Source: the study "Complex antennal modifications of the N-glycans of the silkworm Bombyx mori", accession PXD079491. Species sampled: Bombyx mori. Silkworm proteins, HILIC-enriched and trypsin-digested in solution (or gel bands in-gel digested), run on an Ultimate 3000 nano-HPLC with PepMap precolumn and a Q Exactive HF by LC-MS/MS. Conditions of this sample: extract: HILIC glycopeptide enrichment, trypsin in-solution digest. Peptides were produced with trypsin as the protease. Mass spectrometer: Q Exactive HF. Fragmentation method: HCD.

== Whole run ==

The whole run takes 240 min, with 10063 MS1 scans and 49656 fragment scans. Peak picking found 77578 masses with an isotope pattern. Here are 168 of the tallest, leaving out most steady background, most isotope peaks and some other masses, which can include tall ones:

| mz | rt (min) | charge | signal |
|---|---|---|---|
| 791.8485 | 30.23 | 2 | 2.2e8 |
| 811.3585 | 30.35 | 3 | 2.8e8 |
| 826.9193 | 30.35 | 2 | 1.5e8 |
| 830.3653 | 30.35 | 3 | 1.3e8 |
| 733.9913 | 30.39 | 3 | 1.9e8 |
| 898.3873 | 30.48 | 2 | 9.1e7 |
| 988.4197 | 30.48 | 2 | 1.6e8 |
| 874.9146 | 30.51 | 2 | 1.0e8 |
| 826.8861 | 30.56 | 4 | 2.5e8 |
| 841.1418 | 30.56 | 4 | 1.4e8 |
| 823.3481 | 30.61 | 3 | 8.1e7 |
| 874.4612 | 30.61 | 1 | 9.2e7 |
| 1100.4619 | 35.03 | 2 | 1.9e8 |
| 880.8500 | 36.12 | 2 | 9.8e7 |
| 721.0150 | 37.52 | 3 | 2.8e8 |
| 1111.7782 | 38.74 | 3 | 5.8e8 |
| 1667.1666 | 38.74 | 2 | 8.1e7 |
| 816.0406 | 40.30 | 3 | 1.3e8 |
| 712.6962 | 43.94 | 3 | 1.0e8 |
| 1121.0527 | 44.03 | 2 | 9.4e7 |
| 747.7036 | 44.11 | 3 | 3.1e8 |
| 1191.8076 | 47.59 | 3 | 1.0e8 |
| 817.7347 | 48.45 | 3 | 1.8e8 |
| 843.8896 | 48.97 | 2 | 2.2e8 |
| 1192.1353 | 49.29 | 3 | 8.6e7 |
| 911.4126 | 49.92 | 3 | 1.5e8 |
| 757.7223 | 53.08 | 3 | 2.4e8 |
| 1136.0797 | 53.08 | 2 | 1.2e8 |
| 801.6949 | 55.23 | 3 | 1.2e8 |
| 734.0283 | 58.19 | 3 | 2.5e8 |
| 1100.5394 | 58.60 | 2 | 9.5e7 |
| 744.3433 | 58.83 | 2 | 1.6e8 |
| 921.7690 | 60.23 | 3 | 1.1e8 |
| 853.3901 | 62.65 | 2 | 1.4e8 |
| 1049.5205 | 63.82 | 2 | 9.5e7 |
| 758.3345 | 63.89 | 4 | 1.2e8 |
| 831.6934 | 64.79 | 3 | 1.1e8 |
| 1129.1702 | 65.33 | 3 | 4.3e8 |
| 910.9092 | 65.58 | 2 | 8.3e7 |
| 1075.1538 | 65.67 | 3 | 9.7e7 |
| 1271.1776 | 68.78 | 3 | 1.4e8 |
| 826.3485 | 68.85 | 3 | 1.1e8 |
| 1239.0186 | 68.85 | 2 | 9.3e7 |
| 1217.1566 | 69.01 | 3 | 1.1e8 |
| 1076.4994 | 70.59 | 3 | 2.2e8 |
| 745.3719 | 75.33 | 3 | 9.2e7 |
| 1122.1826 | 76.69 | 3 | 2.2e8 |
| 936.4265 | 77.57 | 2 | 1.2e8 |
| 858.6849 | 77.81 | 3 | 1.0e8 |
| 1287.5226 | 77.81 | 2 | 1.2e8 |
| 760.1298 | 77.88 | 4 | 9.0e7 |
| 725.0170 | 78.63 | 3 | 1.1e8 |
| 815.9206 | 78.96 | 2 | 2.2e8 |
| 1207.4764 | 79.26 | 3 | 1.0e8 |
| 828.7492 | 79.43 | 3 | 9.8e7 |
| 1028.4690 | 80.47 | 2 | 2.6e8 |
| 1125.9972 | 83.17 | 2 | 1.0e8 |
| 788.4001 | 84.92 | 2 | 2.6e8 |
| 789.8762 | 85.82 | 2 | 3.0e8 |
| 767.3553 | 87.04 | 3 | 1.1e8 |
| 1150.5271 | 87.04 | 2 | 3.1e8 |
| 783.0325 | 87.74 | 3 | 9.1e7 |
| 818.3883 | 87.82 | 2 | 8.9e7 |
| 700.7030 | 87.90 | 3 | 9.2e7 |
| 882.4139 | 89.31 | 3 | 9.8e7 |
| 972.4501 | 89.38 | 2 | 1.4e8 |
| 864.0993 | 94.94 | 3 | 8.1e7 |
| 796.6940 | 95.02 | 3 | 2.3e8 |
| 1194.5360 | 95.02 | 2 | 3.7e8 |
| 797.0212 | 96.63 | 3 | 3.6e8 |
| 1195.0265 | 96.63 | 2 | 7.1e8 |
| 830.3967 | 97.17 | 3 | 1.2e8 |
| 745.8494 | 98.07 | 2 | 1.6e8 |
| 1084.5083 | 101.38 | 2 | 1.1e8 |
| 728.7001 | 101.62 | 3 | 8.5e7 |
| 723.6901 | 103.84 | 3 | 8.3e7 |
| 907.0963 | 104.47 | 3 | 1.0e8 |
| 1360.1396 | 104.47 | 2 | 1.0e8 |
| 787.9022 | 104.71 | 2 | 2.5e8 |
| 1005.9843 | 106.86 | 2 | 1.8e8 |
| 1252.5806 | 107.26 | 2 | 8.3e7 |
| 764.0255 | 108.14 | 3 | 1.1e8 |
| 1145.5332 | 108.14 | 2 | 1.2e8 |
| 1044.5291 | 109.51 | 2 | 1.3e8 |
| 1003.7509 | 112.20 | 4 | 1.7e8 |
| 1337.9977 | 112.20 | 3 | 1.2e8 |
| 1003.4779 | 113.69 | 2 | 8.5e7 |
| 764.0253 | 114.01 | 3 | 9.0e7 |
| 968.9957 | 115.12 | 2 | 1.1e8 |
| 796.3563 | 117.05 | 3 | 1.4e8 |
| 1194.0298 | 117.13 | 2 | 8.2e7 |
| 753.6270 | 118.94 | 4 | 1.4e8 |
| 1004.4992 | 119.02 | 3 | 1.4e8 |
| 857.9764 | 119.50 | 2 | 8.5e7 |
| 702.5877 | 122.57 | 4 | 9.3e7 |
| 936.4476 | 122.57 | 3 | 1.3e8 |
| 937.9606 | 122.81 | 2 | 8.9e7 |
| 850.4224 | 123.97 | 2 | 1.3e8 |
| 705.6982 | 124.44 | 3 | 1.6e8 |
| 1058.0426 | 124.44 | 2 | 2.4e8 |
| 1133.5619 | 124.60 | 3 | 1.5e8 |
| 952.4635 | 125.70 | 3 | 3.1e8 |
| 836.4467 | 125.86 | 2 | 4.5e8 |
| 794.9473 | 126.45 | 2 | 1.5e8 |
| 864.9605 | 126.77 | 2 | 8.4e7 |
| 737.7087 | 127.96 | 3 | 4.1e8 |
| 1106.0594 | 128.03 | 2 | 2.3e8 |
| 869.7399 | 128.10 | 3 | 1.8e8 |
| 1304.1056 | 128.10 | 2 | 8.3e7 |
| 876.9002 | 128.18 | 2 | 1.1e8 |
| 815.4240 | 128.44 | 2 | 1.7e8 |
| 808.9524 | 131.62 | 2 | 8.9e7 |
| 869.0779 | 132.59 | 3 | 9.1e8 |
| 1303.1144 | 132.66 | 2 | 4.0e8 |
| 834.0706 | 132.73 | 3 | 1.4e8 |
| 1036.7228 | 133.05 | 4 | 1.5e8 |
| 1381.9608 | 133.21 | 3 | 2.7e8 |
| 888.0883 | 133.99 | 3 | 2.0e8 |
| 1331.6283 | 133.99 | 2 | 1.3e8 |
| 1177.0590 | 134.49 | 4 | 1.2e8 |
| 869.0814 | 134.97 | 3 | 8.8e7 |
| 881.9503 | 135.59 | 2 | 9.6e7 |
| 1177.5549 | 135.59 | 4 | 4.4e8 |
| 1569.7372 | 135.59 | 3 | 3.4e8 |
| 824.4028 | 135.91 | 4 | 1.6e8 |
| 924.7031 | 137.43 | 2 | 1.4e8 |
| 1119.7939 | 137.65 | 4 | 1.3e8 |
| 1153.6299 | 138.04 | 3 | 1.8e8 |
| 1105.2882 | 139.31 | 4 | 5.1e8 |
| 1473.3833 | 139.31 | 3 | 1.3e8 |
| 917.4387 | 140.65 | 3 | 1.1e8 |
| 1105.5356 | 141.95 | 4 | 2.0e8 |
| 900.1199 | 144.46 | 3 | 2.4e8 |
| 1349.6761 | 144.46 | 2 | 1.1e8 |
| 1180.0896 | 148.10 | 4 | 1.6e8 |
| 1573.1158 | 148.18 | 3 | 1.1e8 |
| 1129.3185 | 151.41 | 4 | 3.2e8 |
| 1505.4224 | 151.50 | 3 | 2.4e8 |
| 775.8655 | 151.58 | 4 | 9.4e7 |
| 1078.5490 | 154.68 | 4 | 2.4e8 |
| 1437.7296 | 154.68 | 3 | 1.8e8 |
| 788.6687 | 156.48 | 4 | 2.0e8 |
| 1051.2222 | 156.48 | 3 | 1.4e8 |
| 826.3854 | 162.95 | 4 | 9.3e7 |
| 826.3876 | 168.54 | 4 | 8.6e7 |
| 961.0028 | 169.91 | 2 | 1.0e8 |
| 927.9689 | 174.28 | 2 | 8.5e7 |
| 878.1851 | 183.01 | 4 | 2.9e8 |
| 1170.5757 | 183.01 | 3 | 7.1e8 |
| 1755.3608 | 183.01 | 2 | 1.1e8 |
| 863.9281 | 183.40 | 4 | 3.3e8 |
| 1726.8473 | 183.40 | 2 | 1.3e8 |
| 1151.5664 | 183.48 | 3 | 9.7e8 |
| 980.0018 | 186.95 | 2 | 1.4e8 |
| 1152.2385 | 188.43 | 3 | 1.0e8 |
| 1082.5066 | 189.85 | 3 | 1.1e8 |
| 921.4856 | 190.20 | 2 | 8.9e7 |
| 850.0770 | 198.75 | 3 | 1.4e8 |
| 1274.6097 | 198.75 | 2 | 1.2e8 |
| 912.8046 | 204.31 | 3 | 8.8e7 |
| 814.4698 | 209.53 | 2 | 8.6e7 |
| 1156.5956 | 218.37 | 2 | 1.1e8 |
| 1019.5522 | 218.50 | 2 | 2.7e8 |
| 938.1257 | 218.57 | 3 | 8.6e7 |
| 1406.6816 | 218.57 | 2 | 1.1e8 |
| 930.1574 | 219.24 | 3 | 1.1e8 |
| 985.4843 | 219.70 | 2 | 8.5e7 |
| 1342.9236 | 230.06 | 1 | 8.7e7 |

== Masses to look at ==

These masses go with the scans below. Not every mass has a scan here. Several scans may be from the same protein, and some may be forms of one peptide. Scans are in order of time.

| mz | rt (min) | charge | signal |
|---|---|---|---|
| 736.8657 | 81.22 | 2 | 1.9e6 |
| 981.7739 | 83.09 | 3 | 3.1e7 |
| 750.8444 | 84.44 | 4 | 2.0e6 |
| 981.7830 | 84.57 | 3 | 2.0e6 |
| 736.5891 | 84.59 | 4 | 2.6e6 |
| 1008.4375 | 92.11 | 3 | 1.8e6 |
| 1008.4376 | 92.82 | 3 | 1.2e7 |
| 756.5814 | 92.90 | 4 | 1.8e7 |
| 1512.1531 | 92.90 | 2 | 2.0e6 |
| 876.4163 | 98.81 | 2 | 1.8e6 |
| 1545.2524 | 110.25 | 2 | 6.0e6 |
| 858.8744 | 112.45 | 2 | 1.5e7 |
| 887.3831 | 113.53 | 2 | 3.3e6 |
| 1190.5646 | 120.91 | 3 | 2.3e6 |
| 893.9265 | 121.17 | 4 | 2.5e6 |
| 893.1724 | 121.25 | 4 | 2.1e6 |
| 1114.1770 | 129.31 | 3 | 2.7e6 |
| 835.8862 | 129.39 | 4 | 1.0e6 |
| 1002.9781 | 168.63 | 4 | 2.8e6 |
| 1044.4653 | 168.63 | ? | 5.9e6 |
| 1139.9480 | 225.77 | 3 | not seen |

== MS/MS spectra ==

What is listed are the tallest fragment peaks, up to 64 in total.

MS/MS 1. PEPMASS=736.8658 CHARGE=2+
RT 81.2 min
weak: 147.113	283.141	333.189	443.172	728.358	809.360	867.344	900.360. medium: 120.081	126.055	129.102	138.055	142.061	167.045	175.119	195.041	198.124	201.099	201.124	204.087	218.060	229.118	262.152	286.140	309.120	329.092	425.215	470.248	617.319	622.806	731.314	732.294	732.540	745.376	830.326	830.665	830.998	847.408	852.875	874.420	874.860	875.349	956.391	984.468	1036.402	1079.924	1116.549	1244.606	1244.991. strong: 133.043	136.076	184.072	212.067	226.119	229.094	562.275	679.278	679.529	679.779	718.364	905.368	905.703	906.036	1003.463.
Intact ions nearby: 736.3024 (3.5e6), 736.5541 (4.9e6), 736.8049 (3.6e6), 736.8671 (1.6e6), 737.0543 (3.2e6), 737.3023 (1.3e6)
Ranked matches:
- VEGALEEQFHTGR (confidence 99%)
From: 40S ribosomal protein S8 (RpS8, Q5UAN6)
Ion assignments: 120.081 = F immonium, 175.119 = y(1)+, 201.124 = a(2)+, 229.118 = b(2)+, 286.140 = b(3)+, 333.189 = y(3)+, 470.248 = y(4)+, 617.319 = y(5)+, 622.806 = y(11)++, 745.376 = y(6)+, 874.420 = y(7)+, 1116.549 = y(9)+, 1244.606 = y(11)+

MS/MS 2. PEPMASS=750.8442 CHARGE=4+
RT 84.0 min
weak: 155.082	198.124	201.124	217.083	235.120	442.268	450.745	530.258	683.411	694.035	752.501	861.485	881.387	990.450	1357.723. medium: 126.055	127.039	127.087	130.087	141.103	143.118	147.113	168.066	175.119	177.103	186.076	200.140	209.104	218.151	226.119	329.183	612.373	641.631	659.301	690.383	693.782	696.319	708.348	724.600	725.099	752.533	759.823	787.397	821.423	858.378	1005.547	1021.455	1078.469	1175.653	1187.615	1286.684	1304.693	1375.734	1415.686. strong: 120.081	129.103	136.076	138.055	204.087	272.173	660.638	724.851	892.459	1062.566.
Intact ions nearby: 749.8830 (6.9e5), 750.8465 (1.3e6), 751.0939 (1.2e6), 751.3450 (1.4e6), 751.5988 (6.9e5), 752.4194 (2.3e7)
Ranked matches: no reliable match

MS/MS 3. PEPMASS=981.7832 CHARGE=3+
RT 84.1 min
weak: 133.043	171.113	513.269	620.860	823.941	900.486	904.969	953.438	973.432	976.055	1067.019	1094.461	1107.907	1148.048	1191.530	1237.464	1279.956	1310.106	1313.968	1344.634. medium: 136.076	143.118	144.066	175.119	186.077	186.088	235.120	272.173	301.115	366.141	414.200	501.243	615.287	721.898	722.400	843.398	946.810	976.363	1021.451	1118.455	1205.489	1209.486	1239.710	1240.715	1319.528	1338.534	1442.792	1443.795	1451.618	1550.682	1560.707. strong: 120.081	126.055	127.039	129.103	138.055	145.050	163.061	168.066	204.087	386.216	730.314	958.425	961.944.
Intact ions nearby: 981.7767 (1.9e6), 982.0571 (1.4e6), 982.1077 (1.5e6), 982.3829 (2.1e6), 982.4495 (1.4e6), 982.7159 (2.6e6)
Ranked matches:
- KTDAFVEDDPHQSEAEEDLKEEEPR (confidence 90%)
From: Calnexin (A0A8R1WHT7)
Ion assignments: 120.081 = F immonium, 175.119 = y(1)+, 272.173 = y(2)+, 900.486 = y(7)+, 953.438 = y(16)-NH3++, 961.944 = y(16)++, 1021.451 = b(9)+, 1344.634 = y(11)+, 1560.707 = y(13)+
Probable second peptide in the scan: NADIVIEDGDTTEDTEAR/2 at m/z 982.44, with 186.088 = b(2)+, 301.115 = b(3)+, 414.200 = b(4)+, 513.269 = b(5)+, 1094.461 = y(10)+, 1209.486 = y(11)+, 1338.534 = y(12)+, 1451.618 = y(13)+, 1550.682 = y(14)+

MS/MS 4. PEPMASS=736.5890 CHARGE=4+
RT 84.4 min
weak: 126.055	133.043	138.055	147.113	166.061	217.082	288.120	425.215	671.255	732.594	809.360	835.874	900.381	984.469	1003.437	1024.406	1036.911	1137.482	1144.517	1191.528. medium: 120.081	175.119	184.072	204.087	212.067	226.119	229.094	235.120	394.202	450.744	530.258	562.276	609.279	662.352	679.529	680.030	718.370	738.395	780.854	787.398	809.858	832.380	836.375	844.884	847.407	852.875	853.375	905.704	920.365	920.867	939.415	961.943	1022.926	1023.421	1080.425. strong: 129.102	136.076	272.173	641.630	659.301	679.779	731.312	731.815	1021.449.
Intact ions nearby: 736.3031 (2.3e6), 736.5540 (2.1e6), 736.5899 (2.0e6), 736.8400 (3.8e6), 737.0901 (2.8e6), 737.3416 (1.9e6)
Same neutral mass as scan 3, in a different charge state and at about the same time. Recurring here: that scan's b(9)+, y(1)+, y(2)+ and y(16)++.
Ranked matches:
- KTDAFVEDDPHQSEAEEDLKEEEPR (confidence 99%)
From: Calnexin (A0A8R1WHT7)
Ion assignments: 120.081 = F immonium, 175.119 = y(1)+, 272.173 = y(2)+, 288.120 = internal TDA, 394.202 = y(6)++, 450.744 = y(7)++, 530.258 = y(4)+, 609.279 = y(15)+++, 641.630 = y(16)+++, 659.301 = y(5)+, 662.352 = b(6)+, 780.854 = y(13)++, 787.398 = y(6)+, 835.874 = b(15)++, 836.375 = y(14)-NH3++, 844.884 = y(14)++, 961.943 = y(16)++, 1003.437 = b(9)-H2O+, 1021.449 = b(9)+

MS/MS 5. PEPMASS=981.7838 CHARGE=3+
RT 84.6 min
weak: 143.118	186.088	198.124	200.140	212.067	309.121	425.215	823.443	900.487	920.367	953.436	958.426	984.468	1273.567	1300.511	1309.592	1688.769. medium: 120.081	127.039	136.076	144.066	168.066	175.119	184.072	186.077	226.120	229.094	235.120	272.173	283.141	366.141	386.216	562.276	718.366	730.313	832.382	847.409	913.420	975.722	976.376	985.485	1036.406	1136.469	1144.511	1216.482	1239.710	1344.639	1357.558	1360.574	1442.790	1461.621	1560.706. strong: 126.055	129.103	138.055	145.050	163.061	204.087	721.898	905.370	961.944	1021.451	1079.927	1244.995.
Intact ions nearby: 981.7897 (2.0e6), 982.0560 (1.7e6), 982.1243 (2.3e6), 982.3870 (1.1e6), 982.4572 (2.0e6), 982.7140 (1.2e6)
The same precursor as scan 3 and at about the same time. Shared peaks include that scan's b(9)+, y(1)+, y(2)+, y(7)+, y(11)+, y(13)+ and y(16)++.
Ranked matches:
- KTDAFVEDDPHQSEAEEDLKEEEPR (confidence 90%)
From: Calnexin (A0A8R1WHT7)
Ion assignments: 120.081 = F immonium, 175.119 = y(1)+, 272.173 = y(2)+, 900.487 = y(7)+, 913.420 = y(15)++, 953.436 = y(16)-NH3++, 961.944 = y(16)++, 1021.451 = b(9)+, 1344.639 = y(11)+, 1560.706 = y(13)+, 1688.769 = y(14)+

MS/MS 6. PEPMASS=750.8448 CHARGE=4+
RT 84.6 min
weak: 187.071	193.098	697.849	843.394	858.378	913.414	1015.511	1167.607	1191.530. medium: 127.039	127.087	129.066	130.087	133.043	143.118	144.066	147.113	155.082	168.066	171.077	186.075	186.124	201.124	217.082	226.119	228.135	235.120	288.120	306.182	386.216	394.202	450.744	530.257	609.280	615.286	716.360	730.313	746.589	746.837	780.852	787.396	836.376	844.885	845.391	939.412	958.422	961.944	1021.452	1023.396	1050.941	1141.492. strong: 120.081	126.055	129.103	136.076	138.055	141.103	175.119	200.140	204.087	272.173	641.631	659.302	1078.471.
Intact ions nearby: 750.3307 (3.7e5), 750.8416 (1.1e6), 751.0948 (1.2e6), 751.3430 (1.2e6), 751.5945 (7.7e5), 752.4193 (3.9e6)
Ranked matches:
- (+57.02)-KTDAFVEDDPHQSEAEEDLKEEEPR (confidence 40%)
- KTD(+57.02)AFVEDDPHQSEAEEDLKEEEPR (confidence 15%)
- K(+57.02)TDAFVEDDPHQSEAEEDLKEEEPR (confidence 10%)
From: Calnexin (A0A8R1WHT7), if the peptide is right
Ion assignments (top candidate): 120.081 = F immonium, 175.119 = y(1)+, 186.124 = b(1)+, 272.173 = y(2)+, 288.120 = internal TDA, 394.202 = y(6)++, 450.744 = y(7)++, 530.257 = y(4)+, 609.280 = y(15)+++, 641.631 = y(16)+++, 659.302 = y(5)+, 746.589 = p-NH3++++, 746.837 = p-NH3++++ 13C, 780.852 = y(13)++, 787.396 = y(6)+, 836.376 = y(14)-NH3++, 844.885 = y(14)++, 845.391 = y(14)++ 13C, 913.414 = y(15)++, 961.944 = y(16)++, 1015.511 = y(8)+, 1050.941 = b(18)++, 1078.471 = b(9)+, 1141.492 = y(19)++

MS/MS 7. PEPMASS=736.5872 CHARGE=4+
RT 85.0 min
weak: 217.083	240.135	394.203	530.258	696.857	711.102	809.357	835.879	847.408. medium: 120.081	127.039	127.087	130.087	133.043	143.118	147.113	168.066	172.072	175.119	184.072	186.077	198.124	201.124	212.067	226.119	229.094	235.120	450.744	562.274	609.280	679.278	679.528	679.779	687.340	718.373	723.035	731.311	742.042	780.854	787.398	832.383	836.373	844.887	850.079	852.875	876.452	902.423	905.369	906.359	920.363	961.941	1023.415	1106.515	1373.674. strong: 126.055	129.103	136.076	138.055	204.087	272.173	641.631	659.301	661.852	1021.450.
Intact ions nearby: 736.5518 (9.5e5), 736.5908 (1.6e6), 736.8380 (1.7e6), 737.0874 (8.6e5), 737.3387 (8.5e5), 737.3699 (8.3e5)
The same precursor as scan 4. The peaks in common include scan 4's y(6)+, y(6)++, y(7)++, y(13)++, y(14)++, y(15)+++, y(16)++ and y(16)+++.
Ranked matches:
- KTDAFVEDDPHQSEAEEDLKEEEPR (confidence 90%)
From: Calnexin (A0A8R1WHT7)
Ion assignments: 120.081 = F immonium, 175.119 = y(1)+, 272.173 = y(2)+, 394.203 = y(6)++, 450.744 = y(7)++, 530.258 = y(4)+, 609.280 = y(15)+++, 641.631 = y(16)+++, 659.301 = y(5)+, 780.854 = y(13)++, 787.398 = y(6)+, 836.373 = y(14)-NH3++, 844.887 = y(14)++, 961.941 = y(16)++, 1021.450 = b(9)+

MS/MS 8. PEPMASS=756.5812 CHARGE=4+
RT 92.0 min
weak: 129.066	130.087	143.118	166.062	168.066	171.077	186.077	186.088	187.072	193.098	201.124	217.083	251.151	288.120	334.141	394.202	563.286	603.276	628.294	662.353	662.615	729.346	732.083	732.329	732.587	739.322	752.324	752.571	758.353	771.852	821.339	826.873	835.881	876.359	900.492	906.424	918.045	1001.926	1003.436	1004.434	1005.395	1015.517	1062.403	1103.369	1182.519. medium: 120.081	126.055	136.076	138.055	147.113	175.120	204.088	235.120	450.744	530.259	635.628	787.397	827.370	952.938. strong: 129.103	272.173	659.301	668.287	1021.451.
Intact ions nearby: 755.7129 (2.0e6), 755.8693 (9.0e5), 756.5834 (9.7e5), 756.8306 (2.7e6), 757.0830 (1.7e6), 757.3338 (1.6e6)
Against scan 5, this peptide measures about 79.97 Da heavier. Shared peaks include that scan's b(9)+, y(1)+ and y(2)+. Moved by the same mass, divided by the ion's charge: scan 5's y(16)++ to 1001.926.
Ranked matches:
- KTDAFVEDDPHQS(+79.97)EAEEDLKEEEPR (confidence 90%)
From: Calnexin (A0A8R1WHT7)
Ion assignments: 120.081 = F immonium, 175.120 = y(1)+, 187.072 = internal DA, 217.083 = internal TD, 235.120 = internal PH, 272.173 = y(2)+, 288.120 = internal TDA, 334.141 = internal DAF, 394.202 = y(6)++, 450.744 = y(7)++, 530.259 = y(4)+, 563.286 = b(5)+, 659.301 = y(5)+, 662.353 = b(6)+, 668.287 = y(16)+++, 732.083 = p-H3PO4++++, 732.329 = p-H3PO4++++ 13C, 752.324 = p-NH3++++, 752.571 = p-NH3++++ 13C, 771.852 = y(13)-H3PO4++, 787.397 = y(6)+, 826.873 = b(15)-H3PO4++, 827.370 = b(15)-H3PO4++ 13C, 835.881 = y(14)-H3PO4++, 876.359 = y(14)-NH3++, 906.424 = b(8)+, 918.045 = b(23)+++, 952.938 = y(16)-H3PO4++, 1001.926 = y(16)++, 1003.436 = b(9)-H2O+, 1004.434 = b(9)-H2O+ 13C, 1015.517 = y(8)+, 1021.451 = b(9)+, 1062.403 = b(18)++

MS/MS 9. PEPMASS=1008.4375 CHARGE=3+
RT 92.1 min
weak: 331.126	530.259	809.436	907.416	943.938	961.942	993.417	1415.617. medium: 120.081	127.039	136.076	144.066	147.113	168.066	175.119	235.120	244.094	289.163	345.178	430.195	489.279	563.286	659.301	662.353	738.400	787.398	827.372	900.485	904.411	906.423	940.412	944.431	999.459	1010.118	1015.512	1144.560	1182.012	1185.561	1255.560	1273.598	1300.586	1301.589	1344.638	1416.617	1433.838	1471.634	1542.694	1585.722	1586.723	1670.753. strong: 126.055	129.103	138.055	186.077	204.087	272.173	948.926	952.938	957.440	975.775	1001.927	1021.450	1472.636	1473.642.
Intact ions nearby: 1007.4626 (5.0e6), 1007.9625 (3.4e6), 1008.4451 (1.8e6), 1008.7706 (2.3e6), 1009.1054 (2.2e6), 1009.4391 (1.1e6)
The same neutral mass as scan 8, at another charge and at about the same time. Shared peaks include scan 8's b(9)+, y(1)+, y(2)+, y(4)+, y(5)+, y(6)+, y(8)+ and y(16)++.
Ranked matches:
- KTDAFVEDDPHQS(+79.97)EAEEDLKEEEPR (confidence 95%)
From: Calnexin (A0A8R1WHT7)
Ion assignments: 120.081 = F immonium, 175.119 = y(1)+, 235.120 = internal PH, 272.173 = y(2)+, 345.178 = b(3)+, 530.259 = y(4)+, 563.286 = b(5)+, 659.301 = y(5)+, 662.353 = b(6)+, 787.398 = y(6)+, 900.485 = y(7)+, 904.411 = y(15)-H3PO4++, 906.423 = b(8)+, 952.938 = y(16)-H3PO4++, 975.775 = p-H3PO4+++, 993.417 = y(16)-NH3++, 1001.927 = y(16)++, 1015.512 = y(8)+, 1021.450 = b(9)+, 1144.560 = y(9)+, 1182.012 = y(20)-H3PO4++, 1255.560 = b(11)+, 1273.598 = y(10)+, 1344.638 = y(11)+, 1542.694 = y(13)-H3PO4+, 1670.753 = y(14)-H3PO4+

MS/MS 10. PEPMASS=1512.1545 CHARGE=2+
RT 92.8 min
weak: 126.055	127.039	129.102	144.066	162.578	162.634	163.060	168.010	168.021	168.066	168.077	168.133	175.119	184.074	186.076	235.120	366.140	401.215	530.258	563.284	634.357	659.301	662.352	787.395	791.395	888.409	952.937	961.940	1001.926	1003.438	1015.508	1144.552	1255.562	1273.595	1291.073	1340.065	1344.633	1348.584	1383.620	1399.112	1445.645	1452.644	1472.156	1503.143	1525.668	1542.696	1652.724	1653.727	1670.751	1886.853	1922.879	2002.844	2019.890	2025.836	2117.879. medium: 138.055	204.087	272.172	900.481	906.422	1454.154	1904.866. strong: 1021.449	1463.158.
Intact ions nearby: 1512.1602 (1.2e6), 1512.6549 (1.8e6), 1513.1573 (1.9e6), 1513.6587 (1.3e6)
Same neutral mass as scan 8, at another charge. Recurring here: scan 8's b(9)+, y(1)+, y(2)+, y(4)+, y(5)+, y(6)+, y(8)+ and y(16)++.
Ranked matches:
- KTDAFVEDDPHQS(+79.97)EAEEDLKEEEPR (confidence 98%)
From: Calnexin (A0A8R1WHT7)
Ion assignments: 175.119 = y(1)+, 235.120 = internal PH, 272.172 = y(2)+, 401.215 = y(3)+, 530.258 = y(4)+, 563.284 = b(5)+, 634.357 = a(6)+, 659.301 = y(5)+, 662.352 = b(6)+, 787.395 = y(6)+, 791.395 = b(7)+, 888.409 = b(8)-H2O+, 900.481 = y(7)+, 906.422 = b(8)+, 952.937 = y(16)-H3PO4++, 1001.926 = y(16)++, 1003.438 = b(9)-H2O+, 1015.508 = y(8)+, 1021.449 = b(9)+, 1144.552 = y(9)+, 1255.562 = b(11)+, 1273.595 = y(10)+, 1291.073 = y(22)-H3PO4++, 1340.065 = y(22)++, 1344.633 = y(11)+, 1348.584 = y(23)-H3PO4++, 1383.620 = b(12)+, 1399.112 = y(24)-H3PO4++, 1452.644 = b(13)-H3PO4+, 1463.158 = p-H3PO4++, 1503.143 = p-H2O++, 1542.696 = y(13)-H3PO4+, 1652.724 = b(15)-H3PO4+, 1653.727 = b(15)-H3PO4+ 13C, 1670.751 = y(14)-H3PO4+, 1904.866 = y(16)-H3PO4+, 2002.844 = y(16)+, 2019.890 = y(17)-H3PO4+, 2025.836 = b(18)-H3PO4+, 2117.879 = y(17)+

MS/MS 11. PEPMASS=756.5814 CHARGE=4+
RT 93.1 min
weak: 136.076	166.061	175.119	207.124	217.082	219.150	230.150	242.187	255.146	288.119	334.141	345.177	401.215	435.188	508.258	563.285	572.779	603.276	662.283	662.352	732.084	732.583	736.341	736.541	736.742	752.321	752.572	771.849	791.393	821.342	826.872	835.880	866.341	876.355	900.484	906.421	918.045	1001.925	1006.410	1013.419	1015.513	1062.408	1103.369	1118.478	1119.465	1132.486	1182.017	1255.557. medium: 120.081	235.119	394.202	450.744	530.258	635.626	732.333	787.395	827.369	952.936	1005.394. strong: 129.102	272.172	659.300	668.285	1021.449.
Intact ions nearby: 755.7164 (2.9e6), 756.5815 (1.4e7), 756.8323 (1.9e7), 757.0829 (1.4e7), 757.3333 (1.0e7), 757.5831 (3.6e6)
Same precursor as scan 8. Recurring here: scan 8's y(4)+, y(5)+, y(6)+, y(6)++, y(7)++, y(8)+, y(16)++ and y(16)+++.
Ranked matches:
- KTDAFVEDDPHQS(+79.97)EAEEDLKEEEPR (confidence 95%)
From: Calnexin (A0A8R1WHT7)
Ion assignments: 120.081 = F immonium, 175.119 = y(1)+, 207.124 = internal PH-CO, 217.082 = internal TD, 230.150 = b(2)+, 235.119 = internal PH, 242.187 = internal LK, 255.146 = y(2)-NH3+, 272.172 = y(2)+, 288.119 = internal TDA, 334.141 = internal DAF, 345.177 = b(3)+, 394.202 = y(6)++, 401.215 = y(3)+, 435.188 = internal TDAF, 450.744 = y(7)++, 508.258 = y(8)++, 530.258 = y(4)+, 563.285 = b(5)+, 572.779 = y(9)++, 659.300 = y(5)+, 662.352 = b(6)+, 668.285 = y(16)+++, 732.084 = p-H3PO4++++, 732.333 = p-H3PO4++++ 13C, 732.583 = p-H3PO4++++ 13C2, 752.321 = p-NH3++++, 752.572 = p-NH3++++ 13C, 771.849 = y(13)-H3PO4++, 787.395 = y(6)+, 791.393 = b(7)+, 826.872 = b(15)-H3PO4++, 835.880 = y(14)-H3PO4++, 876.355 = y(14)-NH3++, 900.484 = y(7)+, 906.421 = b(8)+, 918.045 = b(23)+++, 952.936 = y(16)-H3PO4++, 1001.925 = y(16)++, 1013.419 = b(18)-H3PO4++, 1015.513 = y(8)+, 1021.449 = b(9)+, 1062.408 = b(18)++, 1132.486 = y(19)-H3PO4++, 1182.017 = y(20)-H3PO4++, 1255.557 = b(11)+

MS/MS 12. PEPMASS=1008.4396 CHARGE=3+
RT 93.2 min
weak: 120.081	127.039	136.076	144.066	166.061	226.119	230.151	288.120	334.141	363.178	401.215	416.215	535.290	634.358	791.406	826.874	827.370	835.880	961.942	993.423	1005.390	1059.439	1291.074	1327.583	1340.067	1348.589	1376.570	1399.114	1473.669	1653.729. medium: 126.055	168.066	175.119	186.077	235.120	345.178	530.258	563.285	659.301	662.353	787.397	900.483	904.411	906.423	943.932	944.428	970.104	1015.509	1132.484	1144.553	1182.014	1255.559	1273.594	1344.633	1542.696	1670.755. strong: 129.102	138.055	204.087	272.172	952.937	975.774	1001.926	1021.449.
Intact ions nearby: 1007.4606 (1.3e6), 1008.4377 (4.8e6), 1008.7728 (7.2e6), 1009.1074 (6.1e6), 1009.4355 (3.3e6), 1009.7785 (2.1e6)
The same neutral mass as scan 11, at another charge and at about the same time. Shared peaks include that scan's y(2)+, y(3)+, y(4)+, y(5)+, y(6)+, y(7)+, y(8)+ and y(16)++.
Ranked matches:
- KTDAFVEDDPHQS(+79.97)EAEEDLKEEEPR (confidence 98%)
From: Calnexin (A0A8R1WHT7)
Ion assignments: 120.081 = F immonium, 175.119 = y(1)+, 230.151 = b(2)+, 235.120 = internal PH, 272.172 = y(2)+, 288.120 = internal TDA, 334.141 = internal DAF, 345.178 = b(3)+, 363.178 = internal PHQ, 401.215 = y(3)+, 416.215 = b(4)+, 530.258 = y(4)+, 535.290 = a(5)+, 563.285 = b(5)+, 634.358 = a(6)+, 659.301 = y(5)+, 662.353 = b(6)+, 787.397 = y(6)+, 835.880 = y(14)-H3PO4++, 900.483 = y(7)+, 904.411 = y(15)-H3PO4++, 906.423 = b(8)+, 952.937 = y(16)-H3PO4++, 975.774 = p-H3PO4+++, 1001.926 = y(16)++, 1015.509 = y(8)+, 1021.449 = b(9)+, 1059.439 = y(17)++, 1132.484 = y(19)-H3PO4++, 1144.553 = y(9)+, 1182.014 = y(20)-H3PO4++, 1255.559 = b(11)+, 1273.594 = y(10)+, 1291.074 = y(22)-H3PO4++, 1340.067 = y(22)++, 1344.633 = y(11)+, 1348.589 = y(23)-H3PO4++, 1376.570 = b(23)++, 1399.114 = y(24)-H3PO4++, 1473.669 = y(12)+, 1542.696 = y(13)-H3PO4+, 1670.755 = y(14)-H3PO4+

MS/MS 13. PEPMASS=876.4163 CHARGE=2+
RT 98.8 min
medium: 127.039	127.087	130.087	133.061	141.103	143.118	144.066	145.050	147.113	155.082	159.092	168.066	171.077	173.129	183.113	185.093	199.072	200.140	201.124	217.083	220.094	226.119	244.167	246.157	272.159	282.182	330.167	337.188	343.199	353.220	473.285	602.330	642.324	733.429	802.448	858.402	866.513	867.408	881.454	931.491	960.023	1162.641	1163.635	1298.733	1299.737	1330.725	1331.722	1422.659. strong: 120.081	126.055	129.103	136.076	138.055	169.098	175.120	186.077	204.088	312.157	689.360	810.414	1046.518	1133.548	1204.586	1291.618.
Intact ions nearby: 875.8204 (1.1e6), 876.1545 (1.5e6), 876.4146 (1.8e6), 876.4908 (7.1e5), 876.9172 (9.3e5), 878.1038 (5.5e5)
Ranked matches:
- LSEMSASDELSEAQVR (confidence 99%)
From: Vacuolar protein sorting-associated protein 28 homolog (A0A8R2M4U0)
Ion assignments: 173.129 = a(2)+, 175.120 = y(1)+, 183.113 = b(2)-H2O+, 201.124 = b(2)+, 312.157 = b(3)-H2O+, 330.167 = b(3)+, 473.285 = y(4)+, 602.330 = y(5)+, 689.360 = y(6)+, 802.448 = y(7)+, 867.408 = p-H2O++, 931.491 = y(8)+, 1046.518 = y(9)+, 1133.548 = y(10)+, 1204.586 = y(11)+, 1291.618 = y(12)+, 1422.659 = y(13)+

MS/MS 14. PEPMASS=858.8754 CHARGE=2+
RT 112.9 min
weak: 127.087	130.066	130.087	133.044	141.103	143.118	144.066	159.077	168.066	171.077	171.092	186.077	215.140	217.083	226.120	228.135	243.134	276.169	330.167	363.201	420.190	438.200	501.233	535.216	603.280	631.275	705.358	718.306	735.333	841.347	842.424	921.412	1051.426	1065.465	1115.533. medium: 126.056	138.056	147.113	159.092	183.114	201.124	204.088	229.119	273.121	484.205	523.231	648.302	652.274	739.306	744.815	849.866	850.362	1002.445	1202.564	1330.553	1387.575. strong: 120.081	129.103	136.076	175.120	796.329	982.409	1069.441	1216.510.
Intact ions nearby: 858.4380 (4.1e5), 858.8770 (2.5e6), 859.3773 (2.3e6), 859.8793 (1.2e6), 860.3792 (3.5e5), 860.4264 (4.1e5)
Ranked matches:
- LDTGNFSWGSEC(+57.02)STR (confidence 99%)
From: 40S ribosomal protein S8 (RpS8, Q5UAN6)
Ion assignments: 120.081 = F immonium, 133.044 = C(cam) immonium, 159.077 = internal TG, 159.092 = W immonium, 175.120 = y(1)+, 201.124 = a(2)+, 217.083 = internal DT, 229.119 = b(2)+, 273.121 = internal TGN, 276.169 = y(2)+, 330.167 = b(3)+, 363.201 = y(3)+, 420.190 = internal TGNF, 484.205 = b(5)-NH3+, 501.233 = b(5)+, 523.231 = y(4)+, 631.275 = b(6)-NH3+, 648.302 = b(6)+, 652.274 = y(5)+, 718.306 = b(7)-NH3+, 735.333 = b(7)+, 739.306 = y(6)+, 744.815 = y(13)++, 796.329 = y(7)+, 849.866 = p-H2O++, 850.362 = p-NH3++, 921.412 = b(8)+, 982.409 = y(8)+, 1051.426 = y(9)-H2O+, 1065.465 = b(10)+, 1069.441 = y(9)+, 1216.510 = y(10)+, 1330.553 = y(11)+, 1387.575 = y(12)+

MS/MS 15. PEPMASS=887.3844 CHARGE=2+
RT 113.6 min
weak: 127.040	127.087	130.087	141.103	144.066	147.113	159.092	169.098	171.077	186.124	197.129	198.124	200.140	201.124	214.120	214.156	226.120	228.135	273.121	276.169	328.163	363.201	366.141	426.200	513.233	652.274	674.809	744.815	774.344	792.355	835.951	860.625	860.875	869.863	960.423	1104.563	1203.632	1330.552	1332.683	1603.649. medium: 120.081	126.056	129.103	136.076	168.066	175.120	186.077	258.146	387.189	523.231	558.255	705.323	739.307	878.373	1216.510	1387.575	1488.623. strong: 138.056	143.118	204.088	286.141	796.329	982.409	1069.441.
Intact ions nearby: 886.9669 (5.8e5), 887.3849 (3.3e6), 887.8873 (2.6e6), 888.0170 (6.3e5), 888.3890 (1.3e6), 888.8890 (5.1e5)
Compared with scan 14, the neutral mass is about 57.02 Da heavier. Recurring here: that scan's y(6)+, y(7)+, y(8)+, y(9)+, y(10)+, y(11)+, y(12)+ and y(13)++. Shifted by that mass: scan 14's b(2)+ to 286.141, b(3)+ to 387.189, b(5)+ to 558.255, b(6)+ to 705.323, b(7)+ to 792.355.
Ranked matches:
- (+57.02)-LDTGNFSWGSEC(+57.02)STR (confidence 85%)
From: 40S ribosomal protein S8 (RpS8, Q5UAN6)
Ion assignments: 120.081 = F immonium, 143.118 = a(1)+, 159.092 = W immonium, 175.120 = y(1)+, 258.146 = a(2)+, 273.121 = internal TGN, 276.169 = y(2)+, 286.141 = b(2)+, 363.201 = y(3)+, 387.189 = b(3)+, 426.200 = b(4)-H2O+, 523.231 = y(4)+, 558.255 = b(5)+, 652.274 = y(5)+, 705.323 = b(6)+, 739.307 = y(6)+, 744.815 = y(13)++, 774.344 = b(7)-H2O+, 792.355 = b(7)+, 796.329 = y(7)+, 878.373 = p-H2O++, 960.423 = b(8)-H2O+, 982.409 = y(8)+, 1069.441 = y(9)+, 1216.510 = y(10)+, 1330.552 = y(11)+, 1387.575 = y(12)+, 1488.623 = y(13)+, 1603.649 = y(14)+

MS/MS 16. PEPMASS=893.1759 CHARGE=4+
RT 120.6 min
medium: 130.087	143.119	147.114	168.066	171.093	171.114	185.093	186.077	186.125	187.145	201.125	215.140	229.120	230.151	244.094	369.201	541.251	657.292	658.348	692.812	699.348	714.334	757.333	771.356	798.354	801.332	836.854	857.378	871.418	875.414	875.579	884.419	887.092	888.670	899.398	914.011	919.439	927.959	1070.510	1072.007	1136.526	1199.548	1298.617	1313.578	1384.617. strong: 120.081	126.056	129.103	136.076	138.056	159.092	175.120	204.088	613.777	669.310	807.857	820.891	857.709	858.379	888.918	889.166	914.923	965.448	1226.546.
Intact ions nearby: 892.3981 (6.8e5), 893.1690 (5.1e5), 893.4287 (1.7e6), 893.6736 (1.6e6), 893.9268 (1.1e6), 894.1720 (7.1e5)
Ranked matches:
- TKADLEGPEEEVENVTLTTEASPTETEGAGDGHR (confidence 99%)
From: Calnexin (A0A8R1WHT7)
Ion assignments: 175.120 = y(1)+, 185.093 = internal SP, 187.145 = internal TL-CO, 201.125 = internal VT, 215.140 = internal TL, 229.120 = internal DL, 230.151 = b(2)+, 244.094 = internal EN, 369.201 = y(3)+, 541.251 = y(5)+, 613.777 = y(12)++, 657.292 = y(13)++, 658.348 = b(6)+, 669.310 = y(7)+, 692.812 = y(14)++, 714.334 = b(13)++, 757.333 = y(15)++, 771.356 = b(14)++, 798.354 = y(8)+, 807.857 = y(16)++, 820.891 = b(15)++, 858.379 = y(17)++, 871.418 = b(16)++, 888.670 = p-H2O++++, 888.918 = p-NH3++++, 889.166 = p-NH3++++ 13C, 899.398 = y(9)+, 914.923 = y(18)++, 919.439 = b(17)-NH3++, 927.959 = b(17)++, 965.448 = y(19)++, 1070.510 = b(10)+, 1072.007 = y(21)++, 1136.526 = y(22)++, 1199.548 = b(11)+, 1226.546 = y(12)+, 1298.617 = b(12)+, 1313.578 = y(13)+, 1384.617 = y(14)+

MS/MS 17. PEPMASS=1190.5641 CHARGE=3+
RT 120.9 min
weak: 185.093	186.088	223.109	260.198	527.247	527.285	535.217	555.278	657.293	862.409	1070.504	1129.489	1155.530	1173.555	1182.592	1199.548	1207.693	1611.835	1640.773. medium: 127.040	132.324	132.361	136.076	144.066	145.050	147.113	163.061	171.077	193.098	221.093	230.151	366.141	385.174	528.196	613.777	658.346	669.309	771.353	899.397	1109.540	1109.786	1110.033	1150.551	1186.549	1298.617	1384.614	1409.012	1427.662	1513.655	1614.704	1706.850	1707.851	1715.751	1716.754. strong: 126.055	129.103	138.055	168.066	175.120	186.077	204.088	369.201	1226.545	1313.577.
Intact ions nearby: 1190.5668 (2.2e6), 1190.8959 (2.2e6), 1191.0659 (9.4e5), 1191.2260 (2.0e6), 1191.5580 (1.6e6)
Same neutral mass as scan 16, in a different charge state and at about the same time. Recurring here: scan 16's y(3)+, y(7)+, y(9)+, y(12)+, y(12)++, y(13)+, y(13)++ and y(14)+.
Ranked matches:
- TKADLEGPEEEVENVTLTTEASPTETEGAGDGHR (confidence 98%)
From: Calnexin (A0A8R1WHT7)
Ion assignments: 175.120 = y(1)+, 186.088 = internal GAG, 230.151 = b(2)+, 369.201 = y(3)+, 385.174 = internal EASP, 527.247 = b(10)-NH3++, 613.777 = y(12)++, 657.293 = y(13)++, 658.346 = b(6)+, 669.309 = y(7)+, 771.353 = b(14)++, 862.409 = b(16)-H2O++, 899.397 = y(9)+, 1070.504 = b(10)+, 1129.489 = y(11)+, 1199.548 = b(11)+, 1226.545 = y(12)+, 1298.617 = b(12)+, 1313.577 = y(13)+, 1384.614 = y(14)+, 1427.662 = b(13)+, 1513.655 = y(15)+, 1614.704 = y(16)+, 1640.773 = b(15)+, 1715.751 = y(17)+, 1716.754 = y(17)+ 13C

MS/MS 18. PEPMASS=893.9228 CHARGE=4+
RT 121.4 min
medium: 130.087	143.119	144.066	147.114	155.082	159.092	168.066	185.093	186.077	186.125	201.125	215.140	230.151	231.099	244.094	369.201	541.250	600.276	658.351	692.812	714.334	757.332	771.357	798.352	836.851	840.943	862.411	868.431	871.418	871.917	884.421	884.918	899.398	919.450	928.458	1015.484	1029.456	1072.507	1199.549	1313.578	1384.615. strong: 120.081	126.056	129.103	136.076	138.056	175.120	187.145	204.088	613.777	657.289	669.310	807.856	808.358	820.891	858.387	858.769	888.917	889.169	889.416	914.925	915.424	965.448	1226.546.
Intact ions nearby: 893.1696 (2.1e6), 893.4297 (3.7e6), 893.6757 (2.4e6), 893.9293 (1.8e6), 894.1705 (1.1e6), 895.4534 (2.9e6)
Ranked matches:
- TKADLEGPEEEVENVTLTTEASPTETEGAGDGHR isolated at M+3 (confidence 98%)
From: Calnexin (A0A8R1WHT7)
Ion assignments: 155.082 = internal GP, 175.120 = y(1)+, 185.093 = internal SP, 187.145 = internal TL-CO, 201.125 = internal VT, 215.140 = internal TL, 230.151 = b(2)+, 231.099 = internal TE, 244.094 = internal EN, 369.201 = y(3)+, 541.250 = y(5)+, 600.276 = b(11)++, 613.777 = y(12)++, 657.289 = y(13)++, 669.310 = y(7)+, 692.812 = y(14)++, 714.334 = b(13)++, 757.332 = y(15)++, 771.357 = b(14)++, 798.352 = y(8)+, 807.856 = y(16)++, 808.358 = y(16)++ 13C, 820.891 = b(15)++, 858.387 = y(17)++, 862.411 = b(16)-H2O++, 871.418 = b(16)++, 871.917 = b(16)++ 13C, 888.917 = p-NH3++++, 889.169 = p-NH3++++ 13C, 889.416 = p-NH3++++ 13C2, 899.398 = y(9)+, 914.925 = y(18)++, 915.424 = y(18)++ 13C, 919.450 = b(17)-NH3++, 965.448 = y(19)++, 1199.549 = b(11)+, 1226.546 = y(12)+, 1313.578 = y(13)+, 1384.615 = y(14)+

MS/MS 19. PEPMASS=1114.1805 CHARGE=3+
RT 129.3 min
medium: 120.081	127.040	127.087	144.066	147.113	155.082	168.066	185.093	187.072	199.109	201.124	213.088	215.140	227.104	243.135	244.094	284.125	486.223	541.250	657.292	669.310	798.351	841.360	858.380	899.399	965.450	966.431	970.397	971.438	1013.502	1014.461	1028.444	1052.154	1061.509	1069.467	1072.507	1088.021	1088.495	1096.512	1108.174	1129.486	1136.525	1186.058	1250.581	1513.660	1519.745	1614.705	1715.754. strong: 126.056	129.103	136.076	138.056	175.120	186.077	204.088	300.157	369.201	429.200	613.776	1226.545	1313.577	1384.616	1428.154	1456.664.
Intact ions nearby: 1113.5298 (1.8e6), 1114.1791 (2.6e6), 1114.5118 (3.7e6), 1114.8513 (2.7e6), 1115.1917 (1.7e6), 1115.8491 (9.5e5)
Against scan 17, this peptide measures about 229.15 Da lighter. The peaks in common include that scan's y(12)+, y(12)++, y(13)+, y(13)++, y(14)+, y(15)+, y(16)+ and y(17)+. Shifted by that mass: that scan's b(6)+ to 429.200 (b(4)+ here), b(10)+ to 841.360 (b(8)+ here), b(11)+ to 970.397 (b(9)+ here), b(12)+ to 1069.467 (b(10)+ here).
Ranked matches:
- ADLEGPEEEVENVTLTTEASPTETEGAGDGHR (confidence 99%)
From: Calnexin (A0A8R1WHT7)
Ion assignments: 127.087 = internal GP-CO, 155.082 = internal GP, 175.120 = y(1)+, 185.093 = internal SP, 187.072 = b(2)+, 199.109 = internal PT, 201.124 = internal VT, 215.140 = internal TL, 227.104 = internal PE, 243.135 = internal LE, 244.094 = internal EN, 284.125 = internal EGP, 300.157 = b(3)+, 369.201 = y(3)+, 429.200 = b(4)+, 486.223 = b(5)+, 541.250 = y(5)+, 613.776 = y(12)++, 657.292 = y(13)++, 669.310 = y(7)+, 798.351 = y(8)+, 841.360 = b(8)+, 858.380 = y(17)++, 899.399 = y(9)+, 965.450 = y(19)++, 970.397 = b(9)+, 1014.461 = y(29)+++, 1028.444 = y(10)+, 1052.154 = y(30)+++, 1069.467 = b(10)+, 1108.174 = p-H2O+++, 1129.486 = y(11)+, 1136.525 = y(22)++, 1186.058 = y(23)++, 1226.545 = y(12)+, 1250.581 = y(24)++, 1313.577 = y(13)+, 1384.616 = y(14)+, 1428.154 = y(27)++, 1456.664 = y(28)++, 1513.660 = y(15)+, 1614.705 = y(16)+, 1715.754 = y(17)+

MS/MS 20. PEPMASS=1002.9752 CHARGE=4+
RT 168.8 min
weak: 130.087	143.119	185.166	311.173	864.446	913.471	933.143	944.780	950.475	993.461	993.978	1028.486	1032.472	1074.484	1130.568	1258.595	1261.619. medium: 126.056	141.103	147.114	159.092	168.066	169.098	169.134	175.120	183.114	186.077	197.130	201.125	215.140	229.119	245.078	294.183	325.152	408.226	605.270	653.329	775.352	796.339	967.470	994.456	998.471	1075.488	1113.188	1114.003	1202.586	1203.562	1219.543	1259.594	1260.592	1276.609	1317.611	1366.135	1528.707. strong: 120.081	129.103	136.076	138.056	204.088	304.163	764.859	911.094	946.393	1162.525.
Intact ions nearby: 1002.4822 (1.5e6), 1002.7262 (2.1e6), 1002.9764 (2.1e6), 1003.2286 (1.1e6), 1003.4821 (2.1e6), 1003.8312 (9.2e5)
Ranked matches:
- EVNAGSLLEDFTPPVNPPEEIDDPNDKKPEDWDER isolated at M+2 (confidence 90%)
From: Calnexin (A0A8R1WHT7)
Ion assignments: 120.081 = F immonium, 159.092 = W immonium, 169.134 = internal PV-CO, 175.120 = y(1)+, 197.130 = internal PV, 201.125 = a(2)+, 229.119 = b(2)+, 245.078 = internal ED, 294.183 = internal PPV, 304.163 = y(2)+, 311.173 = internal PVN, 325.152 = b(3)-H2O+, 408.226 = internal PPVN, 605.270 = y(4)+, 653.329 = b(7)-H2O+, 764.859 = y(12)++, 775.352 = y(19)+++, 911.094 = y(23)+++, 913.471 = b(9)+, 944.780 = y(24)+++, 946.393 = y(7)+, 1028.486 = b(10)+, 1074.484 = y(8)+, 1075.488 = y(8)+ 13C, 1114.003 = y(18)++, 1162.525 = y(19)++, 1202.586 = y(9)+, 1219.543 = y(20)++, 1258.595 = b(12)-H2O+, 1259.594 = b(12)-NH3+, 1260.592 = b(12)-NH3+ 13C, 1276.609 = b(12)+, 1317.611 = y(10)+, 1366.135 = y(23)++, 1528.707 = y(12)+

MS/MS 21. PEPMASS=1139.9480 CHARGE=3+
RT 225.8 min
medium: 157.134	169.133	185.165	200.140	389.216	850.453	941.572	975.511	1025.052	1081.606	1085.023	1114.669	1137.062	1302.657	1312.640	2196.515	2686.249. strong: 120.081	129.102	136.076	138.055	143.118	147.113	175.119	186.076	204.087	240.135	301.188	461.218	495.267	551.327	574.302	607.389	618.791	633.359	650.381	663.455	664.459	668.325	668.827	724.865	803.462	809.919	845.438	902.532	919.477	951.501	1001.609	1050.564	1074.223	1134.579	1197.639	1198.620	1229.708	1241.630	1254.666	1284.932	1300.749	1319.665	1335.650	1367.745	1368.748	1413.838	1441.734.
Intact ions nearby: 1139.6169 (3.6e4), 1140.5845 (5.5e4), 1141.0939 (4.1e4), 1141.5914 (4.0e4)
Ranked matches:
- YAGDNPWVYAVVILGAFLVIGFVTYLLC(+57.02)GPK isolated at M+2 (confidence 90%)
From: Calnexin (A0A8R1WHT7)
Ion assignments: 120.081 = F immonium, 129.102 = y(1)-H2O+, 136.076 = Y immonium, 147.113 = y(1)+, 301.188 = y(3)+, 461.218 = y(4)+, 574.302 = y(5)+, 850.453 = y(7)+, 951.501 = y(8)+, 1050.564 = y(9)+, 1197.639 = y(10)+, 1254.666 = y(11)+, 1335.650 = b(12)+, 1367.745 = y(12)+, 1368.748 = y(12)+ 13C

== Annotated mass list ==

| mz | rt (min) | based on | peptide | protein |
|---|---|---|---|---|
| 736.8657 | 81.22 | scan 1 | VEGALEEQFHTGR | RpS8 |
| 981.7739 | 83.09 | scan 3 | KTDAFVEDDPHQSEAEEDLKEEEPR | Calnexin (A0A8R1WHT7) |
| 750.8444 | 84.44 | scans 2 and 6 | (+57.02)-KTDAFVEDDPHQSEAEEDLKEEEPR (only a guess) | Calnexin (A0A8R1WHT7), if the peptide is right |
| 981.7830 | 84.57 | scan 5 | KTDAFVEDDPHQSEAEEDLKEEEPR | Calnexin (A0A8R1WHT7) |
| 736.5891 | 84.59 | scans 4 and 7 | KTDAFVEDDPHQSEAEEDLKEEEPR | Calnexin (A0A8R1WHT7) |
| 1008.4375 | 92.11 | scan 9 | KTDAFVEDDPHQS(+79.97)EAEEDLKEEEPR | Calnexin (A0A8R1WHT7) |
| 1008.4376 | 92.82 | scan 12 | KTDAFVEDDPHQS(+79.97)EAEEDLKEEEPR | Calnexin (A0A8R1WHT7) |
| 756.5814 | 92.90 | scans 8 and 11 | KTDAFVEDDPHQS(+79.97)EAEEDLKEEEPR | Calnexin (A0A8R1WHT7) |
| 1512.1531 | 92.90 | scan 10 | KTDAFVEDDPHQS(+79.97)EAEEDLKEEEPR | Calnexin (A0A8R1WHT7) |
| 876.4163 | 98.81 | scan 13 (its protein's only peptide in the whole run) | LSEMSASDELSEAQVR | Vacuolar protein sorting-associated protein 28 homolog (A0A8R2M4U0) (rests on one peptide) |
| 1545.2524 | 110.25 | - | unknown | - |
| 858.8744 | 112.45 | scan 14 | LDTGNFSWGSEC(+57.02)STR | RpS8 |
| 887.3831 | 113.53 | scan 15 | (+57.02)-LDTGNFSWGSEC(+57.02)STR | RpS8 |
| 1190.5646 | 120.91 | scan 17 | TKADLEGPEEEVENVTLTTEASPTETEGAGDGHR | Calnexin (A0A8R1WHT7) |
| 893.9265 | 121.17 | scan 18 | TKADLEGPEEEVENVTLTTEASPTETEGAGDGHR isolated at M+3 | Calnexin (A0A8R1WHT7) |
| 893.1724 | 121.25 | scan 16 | TKADLEGPEEEVENVTLTTEASPTETEGAGDGHR | Calnexin (A0A8R1WHT7) |
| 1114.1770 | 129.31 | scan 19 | ADLEGPEEEVENVTLTTEASPTETEGAGDGHR | Calnexin (A0A8R1WHT7) |
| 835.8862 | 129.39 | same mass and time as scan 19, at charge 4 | ADLEGPEEEVENVTLTTEASPTETEGAGDGHR | Calnexin (A0A8R1WHT7) |
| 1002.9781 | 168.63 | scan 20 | EVNAGSLLEDFTPPVNPPEEIDDPNDKKPEDWDER isolated at M+2 | Calnexin (A0A8R1WHT7) |
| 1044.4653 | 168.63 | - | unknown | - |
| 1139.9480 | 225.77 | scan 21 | YAGDNPWVYAVVILGAFLVIGFVTYLLC(+57.02)GPK isolated at M+2 | Calnexin (A0A8R1WHT7) |

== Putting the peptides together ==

- Scans 1, 14 and 15: 2 peptides of 40S ribosomal protein S8 (RpS8, Q5UAN6). These scans cover residues 60-74 and 158-170 of its 208 residues.
- Scans 3, 4, 5, 7, 8, 9, 10, 11, 12, 16, 17, 18, 19, 20 and 21: 5 peptides of Calnexin (A0A8R1WHT7). These scans cover residues 246-280, 466-496, 505-529 and 535-568 of its 575 residues. Scan 6 may belong here too.